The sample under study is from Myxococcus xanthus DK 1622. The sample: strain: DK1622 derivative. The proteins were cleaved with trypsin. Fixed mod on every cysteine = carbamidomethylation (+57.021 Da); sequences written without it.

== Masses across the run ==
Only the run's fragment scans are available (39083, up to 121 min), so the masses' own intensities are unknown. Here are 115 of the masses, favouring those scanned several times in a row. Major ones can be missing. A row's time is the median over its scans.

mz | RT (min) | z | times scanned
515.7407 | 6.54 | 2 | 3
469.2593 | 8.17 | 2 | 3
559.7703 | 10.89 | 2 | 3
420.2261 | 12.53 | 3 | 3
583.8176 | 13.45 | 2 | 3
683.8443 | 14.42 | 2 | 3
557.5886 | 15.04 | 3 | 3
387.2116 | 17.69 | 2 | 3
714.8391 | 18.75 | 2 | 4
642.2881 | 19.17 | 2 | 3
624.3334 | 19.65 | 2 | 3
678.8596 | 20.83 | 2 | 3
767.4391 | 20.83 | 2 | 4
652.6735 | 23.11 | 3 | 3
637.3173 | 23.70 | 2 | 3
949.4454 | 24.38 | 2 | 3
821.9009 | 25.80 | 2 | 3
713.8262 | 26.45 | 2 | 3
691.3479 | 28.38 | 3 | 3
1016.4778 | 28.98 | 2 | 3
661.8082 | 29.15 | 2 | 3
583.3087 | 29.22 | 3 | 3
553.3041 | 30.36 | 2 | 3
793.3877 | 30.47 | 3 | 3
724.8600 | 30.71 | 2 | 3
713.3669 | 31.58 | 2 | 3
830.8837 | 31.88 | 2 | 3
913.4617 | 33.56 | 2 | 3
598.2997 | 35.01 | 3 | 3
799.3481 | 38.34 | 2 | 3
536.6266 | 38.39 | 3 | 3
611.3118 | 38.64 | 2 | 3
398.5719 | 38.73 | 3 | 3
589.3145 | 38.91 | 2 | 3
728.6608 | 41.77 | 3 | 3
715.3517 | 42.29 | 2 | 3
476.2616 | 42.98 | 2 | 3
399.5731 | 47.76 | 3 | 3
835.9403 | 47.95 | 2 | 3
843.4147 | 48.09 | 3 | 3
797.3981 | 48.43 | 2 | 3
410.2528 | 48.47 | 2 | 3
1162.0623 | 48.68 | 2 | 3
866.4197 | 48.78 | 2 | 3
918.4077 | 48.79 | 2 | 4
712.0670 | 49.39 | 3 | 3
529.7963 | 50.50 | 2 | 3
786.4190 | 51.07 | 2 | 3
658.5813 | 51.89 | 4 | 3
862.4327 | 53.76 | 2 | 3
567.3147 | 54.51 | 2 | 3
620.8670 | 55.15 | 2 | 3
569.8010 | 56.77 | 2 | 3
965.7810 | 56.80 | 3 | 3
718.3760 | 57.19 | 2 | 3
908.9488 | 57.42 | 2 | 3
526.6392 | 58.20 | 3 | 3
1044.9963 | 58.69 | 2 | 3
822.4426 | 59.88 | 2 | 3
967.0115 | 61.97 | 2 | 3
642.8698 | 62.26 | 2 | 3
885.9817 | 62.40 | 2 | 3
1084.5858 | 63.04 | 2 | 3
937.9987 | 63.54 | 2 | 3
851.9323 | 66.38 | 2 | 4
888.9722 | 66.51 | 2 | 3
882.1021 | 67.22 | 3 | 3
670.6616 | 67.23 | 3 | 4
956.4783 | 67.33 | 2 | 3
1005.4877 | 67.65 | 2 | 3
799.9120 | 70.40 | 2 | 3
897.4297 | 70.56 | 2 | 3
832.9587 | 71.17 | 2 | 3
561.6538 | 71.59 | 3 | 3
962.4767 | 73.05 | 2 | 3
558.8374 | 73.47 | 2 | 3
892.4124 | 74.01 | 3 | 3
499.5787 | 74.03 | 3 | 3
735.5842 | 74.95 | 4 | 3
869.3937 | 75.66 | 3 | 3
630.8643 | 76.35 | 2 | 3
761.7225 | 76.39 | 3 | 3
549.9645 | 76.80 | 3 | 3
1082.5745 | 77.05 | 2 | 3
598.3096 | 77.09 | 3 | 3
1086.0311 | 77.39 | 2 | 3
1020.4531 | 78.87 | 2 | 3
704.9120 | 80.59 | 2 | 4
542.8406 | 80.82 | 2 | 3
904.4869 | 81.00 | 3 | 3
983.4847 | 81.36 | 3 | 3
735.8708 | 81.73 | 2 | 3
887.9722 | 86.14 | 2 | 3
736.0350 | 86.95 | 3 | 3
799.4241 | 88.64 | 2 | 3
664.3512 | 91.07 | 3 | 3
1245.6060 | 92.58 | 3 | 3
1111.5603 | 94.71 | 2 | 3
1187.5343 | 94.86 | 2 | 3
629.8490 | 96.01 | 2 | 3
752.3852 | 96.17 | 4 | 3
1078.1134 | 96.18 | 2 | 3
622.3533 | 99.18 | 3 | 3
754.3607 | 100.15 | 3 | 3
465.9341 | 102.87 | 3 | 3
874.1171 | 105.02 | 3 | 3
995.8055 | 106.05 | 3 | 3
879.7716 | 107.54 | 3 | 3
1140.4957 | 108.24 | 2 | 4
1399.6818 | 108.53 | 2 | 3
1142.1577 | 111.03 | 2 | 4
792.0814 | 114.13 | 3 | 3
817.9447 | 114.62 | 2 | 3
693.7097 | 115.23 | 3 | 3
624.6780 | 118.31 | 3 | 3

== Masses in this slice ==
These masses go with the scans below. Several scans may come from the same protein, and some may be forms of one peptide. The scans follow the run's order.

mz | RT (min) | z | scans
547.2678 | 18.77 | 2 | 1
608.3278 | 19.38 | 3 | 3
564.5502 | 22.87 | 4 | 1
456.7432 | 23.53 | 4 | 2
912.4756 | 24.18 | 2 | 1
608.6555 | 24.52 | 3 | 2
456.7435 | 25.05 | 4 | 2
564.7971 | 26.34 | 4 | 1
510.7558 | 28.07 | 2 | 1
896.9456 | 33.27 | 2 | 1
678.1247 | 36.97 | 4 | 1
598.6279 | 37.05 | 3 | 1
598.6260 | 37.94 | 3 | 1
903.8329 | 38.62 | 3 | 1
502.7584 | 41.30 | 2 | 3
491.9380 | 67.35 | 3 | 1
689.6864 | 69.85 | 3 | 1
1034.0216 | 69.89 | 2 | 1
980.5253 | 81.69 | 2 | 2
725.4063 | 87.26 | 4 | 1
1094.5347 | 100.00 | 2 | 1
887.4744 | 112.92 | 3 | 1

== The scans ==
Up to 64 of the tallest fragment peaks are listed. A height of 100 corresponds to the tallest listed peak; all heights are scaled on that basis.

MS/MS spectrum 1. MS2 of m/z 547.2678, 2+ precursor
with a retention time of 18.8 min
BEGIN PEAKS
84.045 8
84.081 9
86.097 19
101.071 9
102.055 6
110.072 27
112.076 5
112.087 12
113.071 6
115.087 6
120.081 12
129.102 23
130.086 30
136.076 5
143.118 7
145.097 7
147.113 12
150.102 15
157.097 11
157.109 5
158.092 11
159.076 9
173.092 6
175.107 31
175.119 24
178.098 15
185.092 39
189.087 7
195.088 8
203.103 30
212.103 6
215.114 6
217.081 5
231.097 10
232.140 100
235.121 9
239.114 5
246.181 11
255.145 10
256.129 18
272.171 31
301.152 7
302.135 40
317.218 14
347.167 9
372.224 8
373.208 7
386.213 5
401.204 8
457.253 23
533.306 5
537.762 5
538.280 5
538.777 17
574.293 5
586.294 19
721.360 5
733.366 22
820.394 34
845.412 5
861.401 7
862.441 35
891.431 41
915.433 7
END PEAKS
Peptide call: TTASFEANPR, 0.99
Source protein: DUF4178 domain-containing protein (MXAN_1181, Q1DD33)
Labelled peaks: 175.119: y1 | 272.171: y2 | 386.213: y3 | 457.253: y4 | 586.294: y5 | 733.366: y6 | 820.394: y7 | 891.431: y8 | 203.103: b2 | 157.109: y1-H2O | 158.092: y1-NH3 | 255.145: y2-NH3 | 185.092: b2-H2O | 256.129: b3-H2O | 175.107: a2 | 84.045: E-H2O immonium | 102.055: E immonium | 112.087: R-NH3 immonium | 120.081: F immonium

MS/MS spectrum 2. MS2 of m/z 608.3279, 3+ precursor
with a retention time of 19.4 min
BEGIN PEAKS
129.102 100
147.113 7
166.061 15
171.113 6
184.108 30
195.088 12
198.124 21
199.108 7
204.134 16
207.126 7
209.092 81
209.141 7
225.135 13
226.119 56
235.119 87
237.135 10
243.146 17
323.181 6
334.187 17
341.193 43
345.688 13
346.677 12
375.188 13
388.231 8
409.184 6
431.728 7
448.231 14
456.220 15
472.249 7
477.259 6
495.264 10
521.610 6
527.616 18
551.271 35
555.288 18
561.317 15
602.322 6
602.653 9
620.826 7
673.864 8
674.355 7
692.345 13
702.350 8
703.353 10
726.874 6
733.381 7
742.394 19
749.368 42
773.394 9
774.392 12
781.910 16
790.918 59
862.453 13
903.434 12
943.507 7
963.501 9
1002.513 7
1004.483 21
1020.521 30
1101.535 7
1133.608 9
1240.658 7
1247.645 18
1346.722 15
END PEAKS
Peptide call: NKPHVNIGTIGHVDHGK, 0.99
Source protein: Elongation factor Tu 2 (tuf2, Q1D776) (or a close relative)
Labelled peaks: 147.113: y1 | 204.134: y2 | 341.193: y3 | 456.220: y4 | 555.288: y5 | 692.345: y6 | 346.677: y6 2+ | 749.368: y7 | 375.188: y7 2+ | 862.453: y8 | 431.728: y8 2+ | 963.501: y9 | 1020.521: y10 | 1133.608: y11 | 1247.645: y12 | 1346.722: y13 | 673.864: y13 2+ | 742.394: y14 2+ | 495.264: y14 3+ | 790.918: y15 2+ | 527.616: y15 3+ | 243.146: b2 | 477.259: b4 | 345.688: b6 2+ | 129.102: y1-H2O | 323.181: y3-H2O | 1002.513: y10-H2O | 781.910: y15-H2O 2+ | 225.135: b2-H2O | 226.119: b2-NH3 | 943.507: b9-H2O | 733.381: b14-NH3 2+ | 602.322: p-H2O 3+ | 602.653: p-NH3 3+ | 171.113: int IG | 195.088: int GH | 207.126: int PH-CO | 209.141: int HV-CO | 235.119: int PH | 237.135: int HV | 334.187: int PHV | 409.184: int GHVD | 448.231: int PHVN | 561.317: int PHVNI

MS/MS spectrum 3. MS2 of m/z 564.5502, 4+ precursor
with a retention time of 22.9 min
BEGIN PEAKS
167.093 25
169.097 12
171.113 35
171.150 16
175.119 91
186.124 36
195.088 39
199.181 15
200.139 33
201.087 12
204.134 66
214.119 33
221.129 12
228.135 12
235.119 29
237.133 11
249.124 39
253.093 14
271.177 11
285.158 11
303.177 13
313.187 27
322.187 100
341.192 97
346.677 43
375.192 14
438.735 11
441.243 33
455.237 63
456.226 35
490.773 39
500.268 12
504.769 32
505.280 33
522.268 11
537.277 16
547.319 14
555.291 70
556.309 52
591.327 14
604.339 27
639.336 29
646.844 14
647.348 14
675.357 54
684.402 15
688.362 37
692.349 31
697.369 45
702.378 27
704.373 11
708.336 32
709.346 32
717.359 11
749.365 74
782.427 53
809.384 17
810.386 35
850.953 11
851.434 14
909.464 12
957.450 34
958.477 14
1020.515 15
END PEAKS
Relative to scan 2, the neutral mass is about 432.21 Da heavier. Recurring here: scan 2's y3, y4, y5, y6, y6 2+, y7, y7 2+ and y10. Shifted by that mass: that scan's b2 to 675.357 (b5 here), b4 to 909.464 (b7 here).
Peptide call: FERNKPHVNIGTIGHVDHGK, 0.99
Source protein: Elongation factor Tu 2 (tuf2, Q1D776) (or a close relative)
Labelled peaks: 204.134: y2 | 341.192: y3 | 456.226: y4 | 555.291: y5 | 692.349: y6 | 346.677: y6 2+ | 749.365: y7 | 375.192: y7 2+ | 1020.515: y10 | 675.357: b5 | 909.464: b7 | 455.237: b7 2+ | 504.769: b8 2+ | 646.844: b11 2+ | 697.369: b12 2+ | 782.427: b14 2+ | 850.953: b15 2+ | 186.124: y2-H2O | 537.277: y5-H2O | 688.362: b12-H2O 2+ | 249.124: a2 | 167.093: int GH-CO | 171.113: int IG | 195.088: int GH | 200.139: int NI-CO | 214.119: int VN | 228.135: int NI | 235.119: int PH | 237.133: int HV | 253.093: int DH | 285.158: int NIG | 647.348: b11 2+ isotope

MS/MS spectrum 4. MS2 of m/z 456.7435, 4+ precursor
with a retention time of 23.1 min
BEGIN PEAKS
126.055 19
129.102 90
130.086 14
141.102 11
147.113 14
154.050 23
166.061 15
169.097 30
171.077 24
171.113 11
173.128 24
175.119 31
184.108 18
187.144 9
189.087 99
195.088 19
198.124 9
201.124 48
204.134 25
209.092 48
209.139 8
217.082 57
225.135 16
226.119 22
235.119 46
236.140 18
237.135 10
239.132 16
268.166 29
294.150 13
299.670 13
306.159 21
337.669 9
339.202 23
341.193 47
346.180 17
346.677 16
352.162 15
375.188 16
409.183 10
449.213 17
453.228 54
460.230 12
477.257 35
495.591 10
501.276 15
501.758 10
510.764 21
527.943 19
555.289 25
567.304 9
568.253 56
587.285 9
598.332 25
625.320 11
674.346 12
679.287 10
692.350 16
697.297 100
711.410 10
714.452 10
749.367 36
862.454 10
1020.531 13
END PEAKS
Relative to scan 2, this peptide measures about 0.98 Da heavier. Shared peaks include that scan's y3, y5, y6, y6 2+, y7, y7 2+, y8 and y10. Moved by the same mass, divided by the ion's charge: scan 2's b6 2+ to 346.180, y14 3+ to 495.591, y15 3+ to 527.943.
Peptide call: NKPHVN(+0.98)IGTIGHVDHGK, 0.95
Source protein: Elongation factor Tu 2 (tuf2, Q1D776) (or a close relative)
Labelled peaks: 147.113: y1 | 204.134: y2 | 341.193: y3 | 555.289: y5 | 692.350: y6 | 346.677: y6 2+ | 749.367: y7 | 375.188: y7 2+ | 862.454: y8 | 1020.531: y10 | 510.764: y10 2+ | 567.304: y11 2+ | 495.591: y14 3+ | 527.943: y15 3+ | 477.257: b4 | 239.132: b4 2+ | 346.180: b6 2+ | 129.102: y1-H2O | 130.086: y1-NH3 | 501.758: y10-H2O 2+ | 225.135: b2-H2O | 226.119: b2-NH3 | 460.230: b4-NH3 | 337.669: b6-NH3 2+ | 352.162: int HVN(+0.98) | 409.183: int GHVD | 449.213: int PHVN(+0.98)

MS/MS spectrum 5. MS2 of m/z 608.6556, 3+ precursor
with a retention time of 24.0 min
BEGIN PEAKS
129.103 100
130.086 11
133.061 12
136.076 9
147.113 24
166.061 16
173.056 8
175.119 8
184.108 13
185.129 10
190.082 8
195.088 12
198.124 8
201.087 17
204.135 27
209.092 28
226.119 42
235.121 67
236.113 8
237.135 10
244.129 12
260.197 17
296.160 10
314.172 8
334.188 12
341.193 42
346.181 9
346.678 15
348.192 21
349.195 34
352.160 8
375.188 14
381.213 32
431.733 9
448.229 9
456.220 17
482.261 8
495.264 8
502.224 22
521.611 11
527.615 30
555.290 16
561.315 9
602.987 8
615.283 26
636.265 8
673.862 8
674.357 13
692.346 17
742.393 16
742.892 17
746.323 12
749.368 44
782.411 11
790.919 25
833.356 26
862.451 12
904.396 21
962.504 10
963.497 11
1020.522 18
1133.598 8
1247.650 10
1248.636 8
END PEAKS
Same neutral mass as scan 4, in a different charge state. A modification may sit on another residue here, which would move the fragments between the two sites. Shared peaks include scan 4's y3, y5, y6, y6 2+, y7, y7 2+, y8 and y10.
Peptide call: N(+0.98)KPHVNIGTIGHVDHGK, 0.95
Source protein: Elongation factor Tu 2 (tuf2, Q1D776) (or a close relative)
Labelled peaks: 147.113: y1 | 204.135: y2 | 341.193: y3 | 456.220: y4 | 555.290: y5 | 692.346: y6 | 346.678: y6 2+ | 749.368: y7 | 375.188: y7 2+ | 862.451: y8 | 431.733: y8 2+ | 963.497: y9 | 1020.522: y10 | 1133.598: y11 | 1247.650: y12 | 673.862: y13 2+ | 495.264: y14 3+ | 790.919: y15 2+ | 527.615: y15 3+ | 244.129: b2 | 346.181: b6 2+ | 962.504: b9 | 742.393: b14 2+ | 129.103: y1-H2O | 130.086: y1-NH3 | 782.411: y15-NH3 2+ | 226.119: b2-H2O | 602.987: p-NH3 3+ | 334.188: int PHV | 352.160: int HVD | 448.229: int PHVN | 561.315: int PHVNI | 742.892: b14 2+ isotope

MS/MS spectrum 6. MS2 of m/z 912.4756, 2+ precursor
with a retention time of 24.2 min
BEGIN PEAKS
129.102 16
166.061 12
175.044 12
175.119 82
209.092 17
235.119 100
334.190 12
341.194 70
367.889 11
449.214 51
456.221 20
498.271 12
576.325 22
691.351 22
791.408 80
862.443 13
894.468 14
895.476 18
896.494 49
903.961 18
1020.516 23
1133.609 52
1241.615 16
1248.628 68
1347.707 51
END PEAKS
Same neutral mass as scan 4, in a different charge state. The peaks in common include that scan's y3, y8 and y10.
Peptide call: NKPHVN(+0.98)IGTIGHVDHGK, 0.99
Source protein: Elongation factor Tu 2 (tuf2, Q1D776) (or a close relative)
Labelled peaks: 341.194: y3 | 456.221: y4 | 862.443: y8 | 1020.516: y10 | 1133.609: y11 | 1248.628: y12 | 1347.707: y13 | 791.408: y15 2+ | 576.325: b5 | 691.351: b6 | 129.102: y1-H2O | 903.961: p-NH3 2+ | 235.119: int PH | 334.190: int PHV | 449.214: int PHVN(+0.98)

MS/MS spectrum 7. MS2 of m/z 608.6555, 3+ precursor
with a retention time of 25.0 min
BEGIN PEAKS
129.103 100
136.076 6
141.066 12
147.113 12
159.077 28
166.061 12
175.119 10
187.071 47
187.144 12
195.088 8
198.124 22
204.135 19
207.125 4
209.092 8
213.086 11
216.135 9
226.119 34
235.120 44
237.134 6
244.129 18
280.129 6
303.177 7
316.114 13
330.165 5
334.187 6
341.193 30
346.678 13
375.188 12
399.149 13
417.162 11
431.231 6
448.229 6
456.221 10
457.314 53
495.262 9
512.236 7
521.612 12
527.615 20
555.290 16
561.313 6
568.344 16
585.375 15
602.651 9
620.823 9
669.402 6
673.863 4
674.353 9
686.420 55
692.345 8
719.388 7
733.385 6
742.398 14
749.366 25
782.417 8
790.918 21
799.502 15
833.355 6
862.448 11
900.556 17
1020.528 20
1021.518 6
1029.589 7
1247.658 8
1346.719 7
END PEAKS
Same neutral mass as scan 4, in a different charge state, but 2 min later. A modification may sit on another residue here, which would move the fragments between the two sites. Shared peaks include that scan's y3, y5, y6, y6 2+, y7, y7 2+, y8 and y10.
Peptide call: N(+0.98)KPHVNIGTIGHVDHGK, 0.95
Source protein: Elongation factor Tu 2 (tuf2, Q1D776) (or a close relative)
Labelled peaks: 147.113: y1 | 204.135: y2 | 341.193: y3 | 456.221: y4 | 555.290: y5 | 692.345: y6 | 346.678: y6 2+ | 749.366: y7 | 375.188: y7 2+ | 862.448: y8 | 1020.528: y10 | 1247.658: y12 | 1346.719: y13 | 673.863: y13 2+ | 495.262: y14 3+ | 790.918: y15 2+ | 527.615: y15 3+ | 244.129: b2 | 431.231: b8 2+ | 129.103: y1-H2O | 782.417: y15-NH3 2+ | 226.119: b2-H2O | 733.385: b14-H2O 2+ | 216.135: a2 | 602.651: p-H2O 3+ | 334.187: int PHV | 448.229: int PHVN | 561.313: int PHVNI

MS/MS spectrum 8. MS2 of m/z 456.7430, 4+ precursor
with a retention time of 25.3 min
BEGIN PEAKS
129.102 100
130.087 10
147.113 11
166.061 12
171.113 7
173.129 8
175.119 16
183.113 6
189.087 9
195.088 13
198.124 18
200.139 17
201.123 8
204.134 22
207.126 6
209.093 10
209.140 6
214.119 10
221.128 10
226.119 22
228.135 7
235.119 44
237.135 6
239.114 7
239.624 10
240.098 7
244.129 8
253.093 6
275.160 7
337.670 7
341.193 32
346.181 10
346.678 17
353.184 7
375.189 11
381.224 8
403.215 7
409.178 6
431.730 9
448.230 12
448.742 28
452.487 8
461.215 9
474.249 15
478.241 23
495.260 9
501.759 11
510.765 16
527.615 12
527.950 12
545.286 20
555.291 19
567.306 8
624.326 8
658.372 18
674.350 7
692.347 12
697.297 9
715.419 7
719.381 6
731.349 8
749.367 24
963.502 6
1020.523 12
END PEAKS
The same neutral mass as scan 7, in a different charge state and at about the same time. Shared peaks include scan 7's y3, y5, y6, y6 2+, y7, y7 2+, y10 and y15 3+.
Peptide call: N(+0.98)KPHVNIGTIGHVDHGK, 0.90
Source protein: Elongation factor Tu 2 (tuf2, Q1D776) (or a close relative)
Labelled peaks: 147.113: y1 | 204.134: y2 | 341.193: y3 | 555.291: y5 | 692.347: y6 | 346.678: y6 2+ | 749.367: y7 | 375.189: y7 2+ | 431.730: y8 2+ | 963.502: y9 | 1020.523: y10 | 510.765: y10 2+ | 567.306: y11 2+ | 624.326: y12 2+ | 527.615: y15 3+ | 244.129: b2 | 478.241: b4 | 239.624: b4 2+ | 346.181: b6 2+ | 495.260: b14 3+ | 129.102: y1-H2O | 130.087: y1-NH3 | 501.759: y10-H2O 2+ | 226.119: b2-H2O | 461.215: b4-NH3 | 337.670: b6-NH3 2+ | 452.487: p-NH3 4+ | 171.113: int IG | 195.088: int GH | 200.139: int NI-CO | 207.126: int PH-CO | 209.140: int HV-CO | 214.119: int VN | 228.135: int NI | 235.119: int PH | 237.135: int HV | 253.093: int DH | 448.230: int PHVN | 527.950: y15 3+ isotope

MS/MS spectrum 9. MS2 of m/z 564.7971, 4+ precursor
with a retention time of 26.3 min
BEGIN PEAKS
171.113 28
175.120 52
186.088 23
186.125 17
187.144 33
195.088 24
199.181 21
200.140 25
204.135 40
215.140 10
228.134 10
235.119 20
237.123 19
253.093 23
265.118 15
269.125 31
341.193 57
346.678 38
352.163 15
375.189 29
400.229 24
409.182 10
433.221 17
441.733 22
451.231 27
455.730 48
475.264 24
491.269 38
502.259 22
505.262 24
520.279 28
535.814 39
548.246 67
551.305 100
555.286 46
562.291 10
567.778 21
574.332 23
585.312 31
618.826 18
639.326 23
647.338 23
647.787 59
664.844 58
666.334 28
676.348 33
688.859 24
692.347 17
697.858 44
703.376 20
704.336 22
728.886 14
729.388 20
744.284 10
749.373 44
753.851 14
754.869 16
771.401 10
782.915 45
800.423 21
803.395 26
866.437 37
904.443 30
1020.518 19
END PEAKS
Relative to scan 3, the neutral mass is about 0.99 Da heavier. Recurring here: scan 3's y2, y3, y5, y6, y6 2+, y7, y7 2+ and y10. Shifted by that mass, divided by the ion's charge: scan 3's b5 to 676.348, b7 2+ to 455.730, b8 2+ to 505.262, b11 2+ to 647.338, b12 2+ to 697.858.
Peptide call: FERN(+0.98)KPHVNIGTIGHVDHGK, 0.98
Source protein: Elongation factor Tu 2 (tuf2, Q1D776) (or a close relative)
Labelled peaks: 204.135: y2 | 341.193: y3 | 555.286: y5 | 692.347: y6 | 346.678: y6 2+ | 749.373: y7 | 375.189: y7 2+ | 1020.518: y10 | 433.221: b3 | 548.246: b4 | 676.348: b5 | 455.730: b7 2+ | 505.262: b8 2+ | 562.291: b9 2+ | 618.826: b10 2+ | 647.338: b11 2+ | 697.858: b12 2+ | 782.915: b14 2+ | 639.326: b17 3+ | 186.125: y2-H2O | 502.259: y10-NH3 2+ | 664.844: y13-H2O 2+ | 688.859: b12-H2O 2+ | 171.113: int IG | 187.144: int TI-CO | 195.088: int GH | 200.140: int NI-CO | 215.140: int TI | 228.134: int NI | 235.119: int PH | 253.093: int DH | 352.163: int HVD | 400.229: int RN(+0.98)K | 409.182: int GHVD

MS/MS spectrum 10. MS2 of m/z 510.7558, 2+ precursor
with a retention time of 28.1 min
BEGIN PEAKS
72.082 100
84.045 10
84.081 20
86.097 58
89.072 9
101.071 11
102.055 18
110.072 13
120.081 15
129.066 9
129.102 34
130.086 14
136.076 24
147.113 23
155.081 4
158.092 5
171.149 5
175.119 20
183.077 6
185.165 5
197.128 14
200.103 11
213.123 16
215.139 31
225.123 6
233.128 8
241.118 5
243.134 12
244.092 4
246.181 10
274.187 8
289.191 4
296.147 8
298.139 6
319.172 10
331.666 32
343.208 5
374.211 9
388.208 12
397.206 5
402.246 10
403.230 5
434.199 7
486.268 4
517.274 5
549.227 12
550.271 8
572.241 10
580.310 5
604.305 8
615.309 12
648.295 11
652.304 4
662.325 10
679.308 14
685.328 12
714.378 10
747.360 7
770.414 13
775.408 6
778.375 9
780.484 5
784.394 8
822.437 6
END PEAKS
Peptide call: ELVEM(+15.99)EVR, 0.99
Source protein: Elongation factor Tu 2 (tuf2, Q1D776) (or a close relative)
Labelled peaks: 175.119: y1 | 274.187: y2 | 403.230: y3 | 679.308: y5 | 778.375: y6 | 243.134: b2 | 158.092: y1-NH3 | 486.268: y4-CH4SO | 615.309: y5-CH4SO | 714.378: y6-CH4SO | 225.123: b2-H2O | 102.055: a1 | 215.139: a2 | 72.082: V immonium | 84.045: E-H2O immonium | 86.097: L/I immonium

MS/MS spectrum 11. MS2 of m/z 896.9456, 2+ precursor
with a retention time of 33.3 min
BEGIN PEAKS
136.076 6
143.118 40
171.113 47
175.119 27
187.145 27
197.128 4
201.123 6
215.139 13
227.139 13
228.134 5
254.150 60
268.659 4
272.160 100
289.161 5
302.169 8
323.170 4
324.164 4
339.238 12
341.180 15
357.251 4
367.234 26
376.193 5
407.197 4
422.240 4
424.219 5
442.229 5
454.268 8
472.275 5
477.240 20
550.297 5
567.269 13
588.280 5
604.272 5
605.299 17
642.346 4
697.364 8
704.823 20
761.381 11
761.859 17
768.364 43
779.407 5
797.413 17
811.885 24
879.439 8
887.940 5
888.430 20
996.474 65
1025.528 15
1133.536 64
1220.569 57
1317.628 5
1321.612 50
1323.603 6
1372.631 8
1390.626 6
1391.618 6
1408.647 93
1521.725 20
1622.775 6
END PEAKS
Peptide call: GITISTSHVEYQTSNR, 0.99
Source protein: Elongation factor Tu 2 (tuf2, Q1D776) (or a close relative)
Labelled peaks: 175.119: y1 | 289.161: y2 | 376.193: y3 | 477.240: y4 | 605.299: y5 | 768.364: y6 | 996.474: y8 | 1133.536: y9 | 567.269: y9 2+ | 1220.569: y10 | 1321.612: y11 | 1408.647: y12 | 704.823: y12 2+ | 1521.725: y13 | 1622.775: y14 | 811.885: y14 2+ | 171.113: b2 | 272.160: b3 | 472.275: b5 | 797.413: b8 | 1025.528: b10 | 588.280: y5-NH3 | 1390.626: y12-H2O | 1391.618: y12-NH3 | 254.150: b3-H2O | 367.234: b4-H2O | 454.268: b5-H2O | 642.346: b7-H2O | 779.407: b8-H2O | 143.118: a2 | 887.940: p-H2O 2+ | 888.430: p-NH3 2+ | 187.145: int IT-CO | 197.128: int IT-H2O | 201.123: int IS | 215.139: int IT | 302.169: int TIS | 324.164: int SHV | 136.076: Y immonium

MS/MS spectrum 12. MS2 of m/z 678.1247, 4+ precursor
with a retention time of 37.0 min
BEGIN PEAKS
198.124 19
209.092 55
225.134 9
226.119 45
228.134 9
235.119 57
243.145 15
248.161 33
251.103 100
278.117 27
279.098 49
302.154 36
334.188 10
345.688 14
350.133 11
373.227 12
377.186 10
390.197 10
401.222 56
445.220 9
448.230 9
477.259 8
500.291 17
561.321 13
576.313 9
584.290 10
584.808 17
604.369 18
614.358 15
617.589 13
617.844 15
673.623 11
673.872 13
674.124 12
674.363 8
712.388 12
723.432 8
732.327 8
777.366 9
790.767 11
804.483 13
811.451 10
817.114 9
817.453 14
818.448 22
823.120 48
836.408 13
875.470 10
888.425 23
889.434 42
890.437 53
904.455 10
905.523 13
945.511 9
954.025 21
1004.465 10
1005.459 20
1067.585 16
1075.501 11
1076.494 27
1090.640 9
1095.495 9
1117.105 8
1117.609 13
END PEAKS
Against scan 2, this peptide measures about 886.51 Da heavier. The peaks in common include scan 2's b2, b4 and b6 2+. Moved by the same mass, divided by the ion's charge: scan 2's y2 to 1090.640 (y11 here), y7 2+ to 818.448 (y16 2+ here), y13 2+ to 1117.105 (y22 2+ here), y14 3+ to 790.767 (y23 3+ here), y15 3+ to 823.120 (y24 3+ here).
Peptide call: NKPHVNIGTIGHVDHGKTSLTAAITK, 0.99
Source protein: Elongation factor Tu 2 (tuf2, Q1D776) (or a close relative)
Labelled peaks: 248.161: y2 | 604.369: y6 | 804.483: y8 | 905.523: y9 | 1090.640: y11 | 614.358: y12 2+ | 818.448: y16 2+ | 954.025: y19 2+ | 1067.585: y21 2+ | 1117.105: y22 2+ | 790.767: y23 3+ | 823.120: y24 3+ | 617.589: y24 4+ | 243.145: b2 | 477.259: b4 | 345.688: b6 2+ | 945.511: y19-NH3 2+ | 225.134: b2-H2O | 226.119: b2-NH3 | 673.623: p-H2O 4+ | 673.872: p-NH3 4+ | 334.188: int PHV | 448.230: int PHVN | 617.844: y24 4+ isotope | 674.124: p-NH3 4+ isotope | 1117.609: y22 2+ isotope

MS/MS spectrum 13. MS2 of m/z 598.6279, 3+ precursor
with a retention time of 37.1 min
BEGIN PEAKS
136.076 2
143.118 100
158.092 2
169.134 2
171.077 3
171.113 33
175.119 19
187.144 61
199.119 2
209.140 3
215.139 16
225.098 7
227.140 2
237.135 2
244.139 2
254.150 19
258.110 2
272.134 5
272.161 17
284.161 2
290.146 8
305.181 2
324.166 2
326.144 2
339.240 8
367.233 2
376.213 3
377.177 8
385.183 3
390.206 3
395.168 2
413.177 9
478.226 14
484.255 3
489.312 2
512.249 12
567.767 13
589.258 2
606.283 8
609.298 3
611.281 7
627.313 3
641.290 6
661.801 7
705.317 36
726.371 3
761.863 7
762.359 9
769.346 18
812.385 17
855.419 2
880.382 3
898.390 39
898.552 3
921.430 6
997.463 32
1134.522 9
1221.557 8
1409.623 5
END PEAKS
Relative to scan 11, the neutral mass is about 0.99 Da heavier. The peaks in common include that scan's b2, b3 and y1. Moved by the same mass: that scan's y2 to 290.146, y3 to 377.177, y4 to 478.226, y5 to 606.283, y6 to 769.346.
Peptide call: GITISTSHVEYQTSN(+0.98)R, 0.99
Source protein: Elongation factor Tu 2 (tuf2, Q1D776) (or a close relative)
Labelled peaks: 175.119: y1 | 290.146: y2 | 377.177: y3 | 478.226: y4 | 606.283: y5 | 769.346: y6 | 385.183: y6 2+ | 898.390: y7 | 997.463: y8 | 1134.522: y9 | 567.767: y9 2+ | 1221.557: y10 | 611.281: y10 2+ | 661.801: y11 2+ | 1409.623: y12 | 705.317: y12 2+ | 761.863: y13 2+ | 812.385: y14 2+ | 171.113: b2 | 272.161: b3 | 158.092: y1-NH3 | 272.134: y2-H2O | 589.258: y5-NH3 | 880.382: y7-H2O | 254.150: b3-H2O | 367.233: b4-H2O | 390.206: b8-H2O 2+ | 143.118: a2 | 187.144: int IT-CO | 209.140: int HV-CO | 215.139: int IT | 225.098: int SH | 237.135: int HV | 324.166: int SHV | 326.144: int TSH | 413.177: int STSH | 136.076: Y immonium | 762.359: y13 2+ isotope

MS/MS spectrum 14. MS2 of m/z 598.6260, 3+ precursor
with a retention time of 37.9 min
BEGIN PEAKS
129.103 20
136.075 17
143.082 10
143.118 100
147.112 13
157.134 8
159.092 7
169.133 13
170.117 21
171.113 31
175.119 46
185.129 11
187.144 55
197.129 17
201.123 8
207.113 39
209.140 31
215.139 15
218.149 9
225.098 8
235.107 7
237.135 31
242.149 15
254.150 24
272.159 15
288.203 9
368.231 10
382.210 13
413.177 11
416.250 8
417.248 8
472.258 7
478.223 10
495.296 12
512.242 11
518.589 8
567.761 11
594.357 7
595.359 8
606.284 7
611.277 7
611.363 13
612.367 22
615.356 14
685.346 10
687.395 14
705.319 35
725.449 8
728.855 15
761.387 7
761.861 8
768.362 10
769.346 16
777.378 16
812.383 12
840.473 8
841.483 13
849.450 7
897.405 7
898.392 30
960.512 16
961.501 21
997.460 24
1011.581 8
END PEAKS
The same precursor as scan 13. Shared peaks include scan 13's y6, y7, y8, y9 2+, y10 2+, y12 2+, y13 2+ and y14 2+.
Peptide call: GITISTSHVEYQTSN(+0.98)R, 0.98
Source protein: Elongation factor Tu 2 (tuf2, Q1D776) (or a close relative)
Labelled peaks: 175.119: y1 | 478.223: y4 | 606.284: y5 | 769.346: y6 | 898.392: y7 | 997.460: y8 | 567.761: y9 2+ | 611.277: y10 2+ | 705.319: y12 2+ | 761.861: y13 2+ | 812.383: y14 2+ | 171.113: b2 | 272.159: b3 | 254.150: b3-H2O | 143.118: a2 | 413.177: int STSH | 136.075: Y immonium

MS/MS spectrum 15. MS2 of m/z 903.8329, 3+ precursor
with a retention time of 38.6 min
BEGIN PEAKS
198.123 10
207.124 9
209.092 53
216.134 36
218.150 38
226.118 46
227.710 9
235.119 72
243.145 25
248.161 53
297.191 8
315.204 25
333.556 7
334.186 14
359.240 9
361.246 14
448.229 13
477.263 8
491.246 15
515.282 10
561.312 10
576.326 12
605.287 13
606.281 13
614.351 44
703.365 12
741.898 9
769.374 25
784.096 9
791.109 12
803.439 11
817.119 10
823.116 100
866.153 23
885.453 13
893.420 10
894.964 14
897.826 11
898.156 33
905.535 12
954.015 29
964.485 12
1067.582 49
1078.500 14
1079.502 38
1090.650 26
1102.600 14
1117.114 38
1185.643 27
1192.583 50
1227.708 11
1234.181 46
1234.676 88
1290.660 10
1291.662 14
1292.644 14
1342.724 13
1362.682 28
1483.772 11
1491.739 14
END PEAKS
Same neutral mass as scan 12, in a different charge state, but 2 min later. Shared peaks include scan 12's y2, y9, y11, y12 2+, y19 2+, y21 2+, y22 2+ and y24 3+.
Peptide call: NKPHVNIGTIGHVDHGKTSLTAAITK, 0.90
Source protein: Elongation factor Tu 2 (tuf2, Q1D776) (or a close relative)
Labelled peaks: 248.161: y2 | 361.246: y3 | 905.535: y9 | 1090.650: y11 | 1227.708: y12 | 614.351: y12 2+ | 1342.724: y13 | 954.015: y19 2+ | 1067.582: y21 2+ | 1117.114: y22 2+ | 1185.643: y23 2+ | 1234.181: y24 2+ | 823.116: y24 3+ | 243.145: b2 | 477.263: b4 | 576.326: b5 | 803.439: b7 | 741.898: b14 2+ | 226.118: b2-NH3 | 897.826: p-H2O 3+ | 898.156: p-NH3 3+ | 334.186: int PHV | 448.229: int PHVN | 561.312: int PHVNI | 1234.676: y24 2+ isotope

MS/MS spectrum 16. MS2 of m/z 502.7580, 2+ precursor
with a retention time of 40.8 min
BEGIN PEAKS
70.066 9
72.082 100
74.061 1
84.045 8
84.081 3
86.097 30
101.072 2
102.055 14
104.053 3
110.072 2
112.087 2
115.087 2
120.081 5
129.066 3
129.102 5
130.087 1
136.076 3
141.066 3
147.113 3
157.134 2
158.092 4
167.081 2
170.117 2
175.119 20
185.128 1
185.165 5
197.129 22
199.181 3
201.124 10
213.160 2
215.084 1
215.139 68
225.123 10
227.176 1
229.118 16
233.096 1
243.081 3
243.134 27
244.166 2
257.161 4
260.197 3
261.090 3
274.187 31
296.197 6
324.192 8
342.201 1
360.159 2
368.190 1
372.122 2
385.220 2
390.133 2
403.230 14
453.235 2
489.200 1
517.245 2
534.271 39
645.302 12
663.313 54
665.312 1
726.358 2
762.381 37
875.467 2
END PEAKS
Relative to scan 10, the neutral mass is about 16.00 Da lighter. The peaks in common include scan 10's b2, y1, y2 and y3. Shifted by that mass: scan 10's y5 to 663.313, y6 to 762.381.
Peptide call: ELVEMEVR, 0.99
Source protein: Elongation factor Tu 2 (tuf2, Q1D776) (or a close relative)
Labelled peaks: 175.119: y1 | 274.187: y2 | 403.230: y3 | 534.271: y4 | 663.313: y5 | 762.381: y6 | 875.467: y7 | 243.134: b2 | 342.201: b3 | 158.092: y1-NH3 | 257.161: y2-NH3 | 385.220: y3-H2O | 517.245: y4-NH3 | 645.302: y5-H2O | 225.123: b2-H2O | 324.192: b3-H2O | 453.235: b4-H2O | 102.055: a1 | 215.139: a2 | 185.165: int LV-CO | 201.124: int VE-CO | 213.160: int LV | 229.118: int VE | 233.096: int EM-CO | 243.081: int EM-H2O | 261.090: int EM | 360.159: int VEM | 372.122: int EME-H2O | 390.133: int EME | 489.200: int VEME | 72.082: V immonium | 84.045: E-H2O immonium | 86.097: L/I immonium | 104.053: M immonium | 112.087: R-NH3 immonium

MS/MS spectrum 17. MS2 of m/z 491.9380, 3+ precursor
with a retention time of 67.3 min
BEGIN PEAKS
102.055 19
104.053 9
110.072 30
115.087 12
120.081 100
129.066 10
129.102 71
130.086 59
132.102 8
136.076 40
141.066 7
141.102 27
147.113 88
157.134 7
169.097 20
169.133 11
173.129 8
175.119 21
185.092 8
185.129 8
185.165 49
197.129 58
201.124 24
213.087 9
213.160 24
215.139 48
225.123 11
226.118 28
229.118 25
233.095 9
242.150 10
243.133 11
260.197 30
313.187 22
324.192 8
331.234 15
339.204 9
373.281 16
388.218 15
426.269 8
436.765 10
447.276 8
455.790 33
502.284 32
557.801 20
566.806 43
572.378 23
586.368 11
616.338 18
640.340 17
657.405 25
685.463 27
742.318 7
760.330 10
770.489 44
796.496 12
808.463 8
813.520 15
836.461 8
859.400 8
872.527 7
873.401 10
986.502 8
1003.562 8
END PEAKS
Against scan 16, the neutral mass is about 469.29 Da heavier. Shared peaks include that scan's b2. Moved by the same mass: that scan's y3 to 872.527 (y7 here), y4 to 1003.562 (y8 here).
Peptide call: ELVEMEVRDLLK, 0.98
Source protein: Elongation factor Tu 2 (tuf2, Q1D776) (or a close relative)
Labelled peaks: 147.113: y1 | 260.197: y2 | 373.281: y3 | 872.527: y7 | 436.765: y7 2+ | 1003.562: y8 | 502.284: y8 2+ | 566.806: y9 2+ | 616.338: y10 2+ | 243.133: b2 | 986.502: b8 | 129.102: y1-H2O | 130.086: y1-NH3 | 557.801: y9-H2O 2+ | 225.123: b2-H2O | 324.192: b3-H2O | 102.055: a1 | 215.139: a2 | 104.053: M immonium

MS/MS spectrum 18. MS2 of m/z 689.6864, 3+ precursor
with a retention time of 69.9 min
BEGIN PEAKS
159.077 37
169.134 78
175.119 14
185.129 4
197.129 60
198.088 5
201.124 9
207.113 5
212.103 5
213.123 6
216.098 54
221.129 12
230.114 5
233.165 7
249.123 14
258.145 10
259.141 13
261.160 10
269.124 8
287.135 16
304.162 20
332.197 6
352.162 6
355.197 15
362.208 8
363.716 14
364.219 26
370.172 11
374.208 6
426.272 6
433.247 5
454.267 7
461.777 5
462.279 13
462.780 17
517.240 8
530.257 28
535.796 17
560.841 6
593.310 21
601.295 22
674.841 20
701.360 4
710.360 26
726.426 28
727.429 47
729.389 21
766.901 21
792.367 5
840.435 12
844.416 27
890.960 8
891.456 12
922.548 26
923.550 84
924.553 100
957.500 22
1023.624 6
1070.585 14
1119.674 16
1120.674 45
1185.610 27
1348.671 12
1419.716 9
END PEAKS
Peptide call: TGGATFLAYDLIDKAPEER, 0.99
Source protein: Elongation factor Tu 2 (tuf2, Q1D776) (or a close relative)
Labelled peaks: 175.119: y1 | 304.162: y2 | 530.257: y4 | 601.295: y5 | 729.389: y6 | 844.416: y7 | 957.500: y8 | 1070.585: y9 | 535.796: y9 2+ | 1185.610: y10 | 593.310: y10 2+ | 1348.671: y11 | 674.841: y11 2+ | 1419.716: y12 | 710.360: y12 2+ | 766.901: y13 2+ | 840.435: y14 2+ | 890.960: y15 2+ | 159.077: b2 | 216.098: b3 | 287.135: b4 | 198.088: b3-H2O | 269.124: b4-H2O | 370.172: b5-H2O | 517.240: b6-H2O | 701.360: b8-H2O | 259.141: a4 | 212.103: int GAT-H2O | 230.114: int GAT | 332.197: int FLA | 362.208: int TFL | 433.247: int ATFL | 891.456: y15 2+ isotope
Probable second peptide in the scan: TGVPVPVPALGVNR [z=2] - 258.145: b3 | 355.197: b4 | 454.267: b5 | 726.426: y7 | 922.548: y9

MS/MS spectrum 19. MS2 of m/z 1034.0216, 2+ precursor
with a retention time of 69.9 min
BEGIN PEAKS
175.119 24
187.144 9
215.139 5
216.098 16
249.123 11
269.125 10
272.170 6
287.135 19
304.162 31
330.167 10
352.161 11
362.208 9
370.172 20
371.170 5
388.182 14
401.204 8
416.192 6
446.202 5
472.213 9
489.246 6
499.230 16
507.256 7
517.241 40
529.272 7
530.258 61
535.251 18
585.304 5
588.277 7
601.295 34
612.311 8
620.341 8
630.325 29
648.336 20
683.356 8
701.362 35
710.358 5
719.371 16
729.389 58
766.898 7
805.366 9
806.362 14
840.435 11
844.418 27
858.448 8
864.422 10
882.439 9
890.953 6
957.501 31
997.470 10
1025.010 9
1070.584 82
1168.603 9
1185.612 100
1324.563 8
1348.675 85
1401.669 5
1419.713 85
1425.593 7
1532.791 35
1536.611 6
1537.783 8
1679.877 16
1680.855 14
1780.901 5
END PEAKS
Same neutral mass as scan 18, in a different charge state and at about the same time. Shared peaks include that scan's y9, y10, y11, y12, y12 2+, y13 2+, y14 2+ and y15 2+.
Peptide call: TGGATFLAYDLIDKAPEER, 0.99
Source protein: Elongation factor Tu 2 (tuf2, Q1D776) (or a close relative)
Labelled peaks: 175.119: y1 | 304.162: y2 | 530.258: y4 | 601.295: y5 | 729.389: y6 | 844.418: y7 | 957.501: y8 | 1070.584: y9 | 1185.612: y10 | 1348.675: y11 | 1419.713: y12 | 710.358: y12 2+ | 1532.791: y13 | 766.898: y13 2+ | 1679.877: y14 | 840.435: y14 2+ | 1780.901: y15 | 890.953: y15 2+ | 216.098: b3 | 287.135: b4 | 388.182: b5 | 535.251: b6 | 648.336: b7 | 719.371: b8 | 882.439: b9 | 997.470: b10 | 1537.783: b15 | 269.125: b4-H2O | 370.172: b5-H2O | 517.241: b6-H2O | 630.325: b7-H2O | 701.362: b8-H2O | 864.422: b9-H2O | 507.256: a6 | 620.341: a7 | 1025.010: p-H2O 2+ | 249.123: int TF | 362.208: int TFL

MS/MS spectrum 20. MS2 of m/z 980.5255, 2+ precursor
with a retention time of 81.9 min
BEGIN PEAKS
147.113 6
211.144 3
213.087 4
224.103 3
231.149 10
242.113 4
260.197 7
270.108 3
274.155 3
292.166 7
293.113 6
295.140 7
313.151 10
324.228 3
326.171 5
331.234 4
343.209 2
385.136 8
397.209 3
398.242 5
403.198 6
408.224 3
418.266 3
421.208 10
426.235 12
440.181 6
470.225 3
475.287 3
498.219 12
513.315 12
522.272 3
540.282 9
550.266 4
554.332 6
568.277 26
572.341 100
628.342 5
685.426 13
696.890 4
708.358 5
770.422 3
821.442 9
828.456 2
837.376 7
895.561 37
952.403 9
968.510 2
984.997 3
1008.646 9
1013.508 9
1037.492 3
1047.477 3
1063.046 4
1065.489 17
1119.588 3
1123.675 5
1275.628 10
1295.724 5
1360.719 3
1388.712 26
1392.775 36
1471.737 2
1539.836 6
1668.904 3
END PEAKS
Peptide call: KYEFPGDDIPIIPGSALK, 0.99
Source protein: Elongation factor Tu 2 (tuf2, Q1D776) (or a close relative)
Labelled peaks: 147.113: y1 | 260.197: y2 | 331.234: y3 | 418.266: y4 | 475.287: y5 | 572.341: y6 | 685.426: y7 | 895.561: y9 | 1008.646: y10 | 1123.675: y11 | 1295.724: y13 | 1392.775: y14 | 696.890: y14 2+ | 1539.836: y15 | 770.422: y15 2+ | 292.166: b2 | 421.208: b3 | 568.277: b4 | 837.376: b7 | 952.403: b8 | 1065.489: b9 | 1275.628: b11 | 1388.712: b12 | 554.332: y6-H2O | 274.155: b2-H2O | 403.198: b3-H2O | 550.266: b4-H2O | 1047.477: b9-H2O | 540.282: a4 | 1037.492: a9 | 1360.719: a12 | 211.144: int IP | 224.103: int PGS-H2O | 242.113: int PGS | 270.108: int PGD | 293.113: int YE | 313.151: int PGSA | 324.228: int IPI | 326.171: int DIP | 385.136: int PGDD | 426.235: int PGSAL | 440.181: int YEF | 498.219: int PGDDI

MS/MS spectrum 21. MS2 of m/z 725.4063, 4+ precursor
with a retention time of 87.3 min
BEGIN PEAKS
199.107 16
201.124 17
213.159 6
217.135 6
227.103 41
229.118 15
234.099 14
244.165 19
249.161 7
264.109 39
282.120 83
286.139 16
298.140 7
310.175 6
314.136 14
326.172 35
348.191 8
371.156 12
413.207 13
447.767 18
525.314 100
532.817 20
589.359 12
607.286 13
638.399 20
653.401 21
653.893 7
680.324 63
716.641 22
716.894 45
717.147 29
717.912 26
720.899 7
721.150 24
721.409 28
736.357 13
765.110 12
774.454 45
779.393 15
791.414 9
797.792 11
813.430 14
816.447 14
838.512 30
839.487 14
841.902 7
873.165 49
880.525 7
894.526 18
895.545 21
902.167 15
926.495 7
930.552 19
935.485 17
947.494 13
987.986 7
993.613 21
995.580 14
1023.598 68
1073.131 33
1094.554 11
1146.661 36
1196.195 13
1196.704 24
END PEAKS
Peptide call: GHSPEVFVGEALKLEQLGIPAGQLRPR, 0.99
Source protein: DUF4178 domain-containing protein (MXAN_1181, Q1DD33)
Labelled peaks: 894.526: y8 | 447.767: y8 2+ | 532.817: y10 2+ | 589.359: y11 2+ | 653.401: y12 2+ | 717.912: y13 2+ | 774.454: y14 2+ | 838.512: y15 2+ | 930.552: y17 2+ | 1023.598: y19 2+ | 1073.131: y20 2+ | 1146.661: y21 2+ | 1196.195: y22 2+ | 797.792: y22 3+ | 873.165: y24 3+ | 902.167: y25 3+ | 282.120: b3 | 607.286: b6 | 264.109: b3-H2O | 720.899: p-H2O 4+ | 721.150: p-NH3 4+ | 199.107: int PE-CO | 201.124: int EV-CO | 227.103: int PE | 229.118: int EV | 286.139: int VGE | 314.136: int SPE | 326.172: int PEV | 1196.704: y22 2+ isotope

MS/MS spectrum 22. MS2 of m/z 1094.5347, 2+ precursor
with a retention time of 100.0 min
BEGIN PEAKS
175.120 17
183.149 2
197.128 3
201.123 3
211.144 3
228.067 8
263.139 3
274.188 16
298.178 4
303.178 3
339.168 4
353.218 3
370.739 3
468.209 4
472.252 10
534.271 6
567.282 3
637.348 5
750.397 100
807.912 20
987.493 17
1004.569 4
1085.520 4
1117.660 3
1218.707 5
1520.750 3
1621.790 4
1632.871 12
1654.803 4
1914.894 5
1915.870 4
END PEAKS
Compared with scan 16, this peptide measures about 1183.55 Da heavier. The peaks in common include that scan's y1, y2 and y4.
Peptide call: VDMLDDPELRELVEMEVR, 0.90
Source protein: Elongation factor Tu 2 (tuf2, Q1D776) (or a close relative)
Labelled peaks: 175.120: y1 | 274.188: y2 | 534.271: y4 | 637.348: y10 2+ | 750.397: y12 2+ | 807.912: y13 2+ | 987.493: y16 2+ | 1654.803: b14 | 1914.894: b16 | 1085.520: p-H2O 2+
Probable second peptide in the scan: ALSVNAGDEITLTSSLLTVAGR [z=2] - 303.178: y3 | 1004.569: y10 | 1117.660: y11 | 1218.707: y12

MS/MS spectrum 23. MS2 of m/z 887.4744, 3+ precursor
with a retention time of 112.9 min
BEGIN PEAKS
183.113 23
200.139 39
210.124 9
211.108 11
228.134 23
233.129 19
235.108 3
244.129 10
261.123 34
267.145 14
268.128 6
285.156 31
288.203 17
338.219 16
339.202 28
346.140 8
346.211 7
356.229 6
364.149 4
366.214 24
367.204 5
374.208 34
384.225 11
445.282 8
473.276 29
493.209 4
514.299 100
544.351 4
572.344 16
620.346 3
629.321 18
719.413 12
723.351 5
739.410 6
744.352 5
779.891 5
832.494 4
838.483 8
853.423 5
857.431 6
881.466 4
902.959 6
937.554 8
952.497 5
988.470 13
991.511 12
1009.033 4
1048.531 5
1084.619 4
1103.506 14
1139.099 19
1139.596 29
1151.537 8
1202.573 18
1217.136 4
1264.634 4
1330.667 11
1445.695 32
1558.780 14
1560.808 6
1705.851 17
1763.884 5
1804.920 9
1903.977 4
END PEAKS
Peptide call: QVGVPYIVVFLN(+0.98)KVDMLDDPELR, 0.99
Source protein: Elongation factor Tu 2 (tuf2, Q1D776) (or a close relative)
Labelled peaks: 288.203: y2 | 514.299: y4 | 629.321: y5 | 744.352: y6 | 857.431: y7 | 988.470: y8 | 1103.506: y9 | 1202.573: y10 | 1330.667: y11 | 1445.695: y12 | 723.351: y12 2+ | 1558.780: y13 | 779.891: y13 2+ | 1705.851: y14 | 853.423: y14 2+ | 1804.920: y15 | 902.959: y15 2+ | 1903.977: y16 | 952.497: y16 2+ | 1009.033: y17 2+ | 1139.099: y19 2+ | 1217.136: y21 2+ | 228.134: b2 | 285.156: b3 | 384.225: b4 | 210.124: b2-H2O | 211.108: b2-NH3 | 267.145: b3-H2O | 268.128: b3-NH3 | 366.214: b4-H2O | 739.410: b7-H2O | 838.483: b8-H2O | 937.554: b9-H2O | 1084.619: b10-H2O | 200.139: a2 | 356.229: a4 | 881.466: p-H2O 3+ | 233.129: int PY-CO | 244.129: int N(+0.98)K | 261.123: int PY | 346.211: int VVF | 374.208: int PYI | 473.276: int VPYI | 572.344: int PYIVV | 719.413: int PYIVVF | 1139.596: y19 2+ isotope

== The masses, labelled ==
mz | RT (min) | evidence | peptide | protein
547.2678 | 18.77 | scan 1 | TTASFEANPR | DUF4178 domain-containing protein (Q1DD33)
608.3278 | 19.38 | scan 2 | NKPHVNIGTIGHVDHGK | tuf2 (or a close relative)
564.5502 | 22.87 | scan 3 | FERNKPHVNIGTIGHVDHGK | tuf2 (or a close relative)
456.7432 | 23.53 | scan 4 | NKPHVN(+0.98)IGTIGHVDHGK | tuf2 (or a close relative)
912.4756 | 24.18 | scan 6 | NKPHVN(+0.98)IGTIGHVDHGK | tuf2 (or a close relative)
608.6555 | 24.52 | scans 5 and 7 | N(+0.98)KPHVNIGTIGHVDHGK | tuf2 (or a close relative)
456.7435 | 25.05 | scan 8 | N(+0.98)KPHVNIGTIGHVDHGK | tuf2 (or a close relative)
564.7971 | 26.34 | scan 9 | FERN(+0.98)KPHVNIGTIGHVDHGK | tuf2 (or a close relative)
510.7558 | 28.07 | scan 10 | ELVEM(+15.99)EVR | tuf2 (or a close relative)
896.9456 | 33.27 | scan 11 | GITISTSHVEYQTSNR | tuf2 (or a close relative)
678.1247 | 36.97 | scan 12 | NKPHVNIGTIGHVDHGKTSLTAAITK | tuf2 (or a close relative)
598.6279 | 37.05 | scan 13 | GITISTSHVEYQTSN(+0.98)R | tuf2 (or a close relative)
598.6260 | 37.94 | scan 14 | GITISTSHVEYQTSN(+0.98)R | tuf2 (or a close relative)
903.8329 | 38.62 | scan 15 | NKPHVNIGTIGHVDHGKTSLTAAITK | tuf2 (or a close relative)
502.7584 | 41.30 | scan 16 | ELVEMEVR | tuf2 (or a close relative)
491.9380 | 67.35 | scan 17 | ELVEMEVRDLLK | tuf2 (or a close relative)
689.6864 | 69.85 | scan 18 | TGGATFLAYDLIDKAPEER | tuf2 (or a close relative)
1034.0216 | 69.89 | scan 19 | TGGATFLAYDLIDKAPEER | tuf2 (or a close relative)
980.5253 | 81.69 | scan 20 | KYEFPGDDIPIIPGSALK | tuf2 (or a close relative)
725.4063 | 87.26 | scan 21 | GHSPEVFVGEALKLEQLGIPAGQLRPR | DUF4178 domain-containing protein (Q1DD33)
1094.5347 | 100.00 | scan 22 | VDMLDDPELRELVEMEVR | tuf2 (or a close relative)
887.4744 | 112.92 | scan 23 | QVGVPYIVVFLN(+0.98)KVDMLDDPELR | tuf2 (or a close relative)

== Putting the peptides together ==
- Scans 1 and 21: 2 peptides of DUF4178 domain-containing protein (MXAN_1181, Q1DD33). These scans cover residues 183-209 and 570-579 of its 631 residues.
- Scans 2, 3, 4, 5, 6, 7, 8, 9, 10, 11, 12, 13, 14, 15, 16, 17, 18, 19, 20, 22 and 23: 10 peptides of Elongation factor Tu 2 (tuf2, Q1D776). These scans cover residues 6-34, 39-57, 60-75 and 125-177 of its 396 residues. Each could also come from a close relative.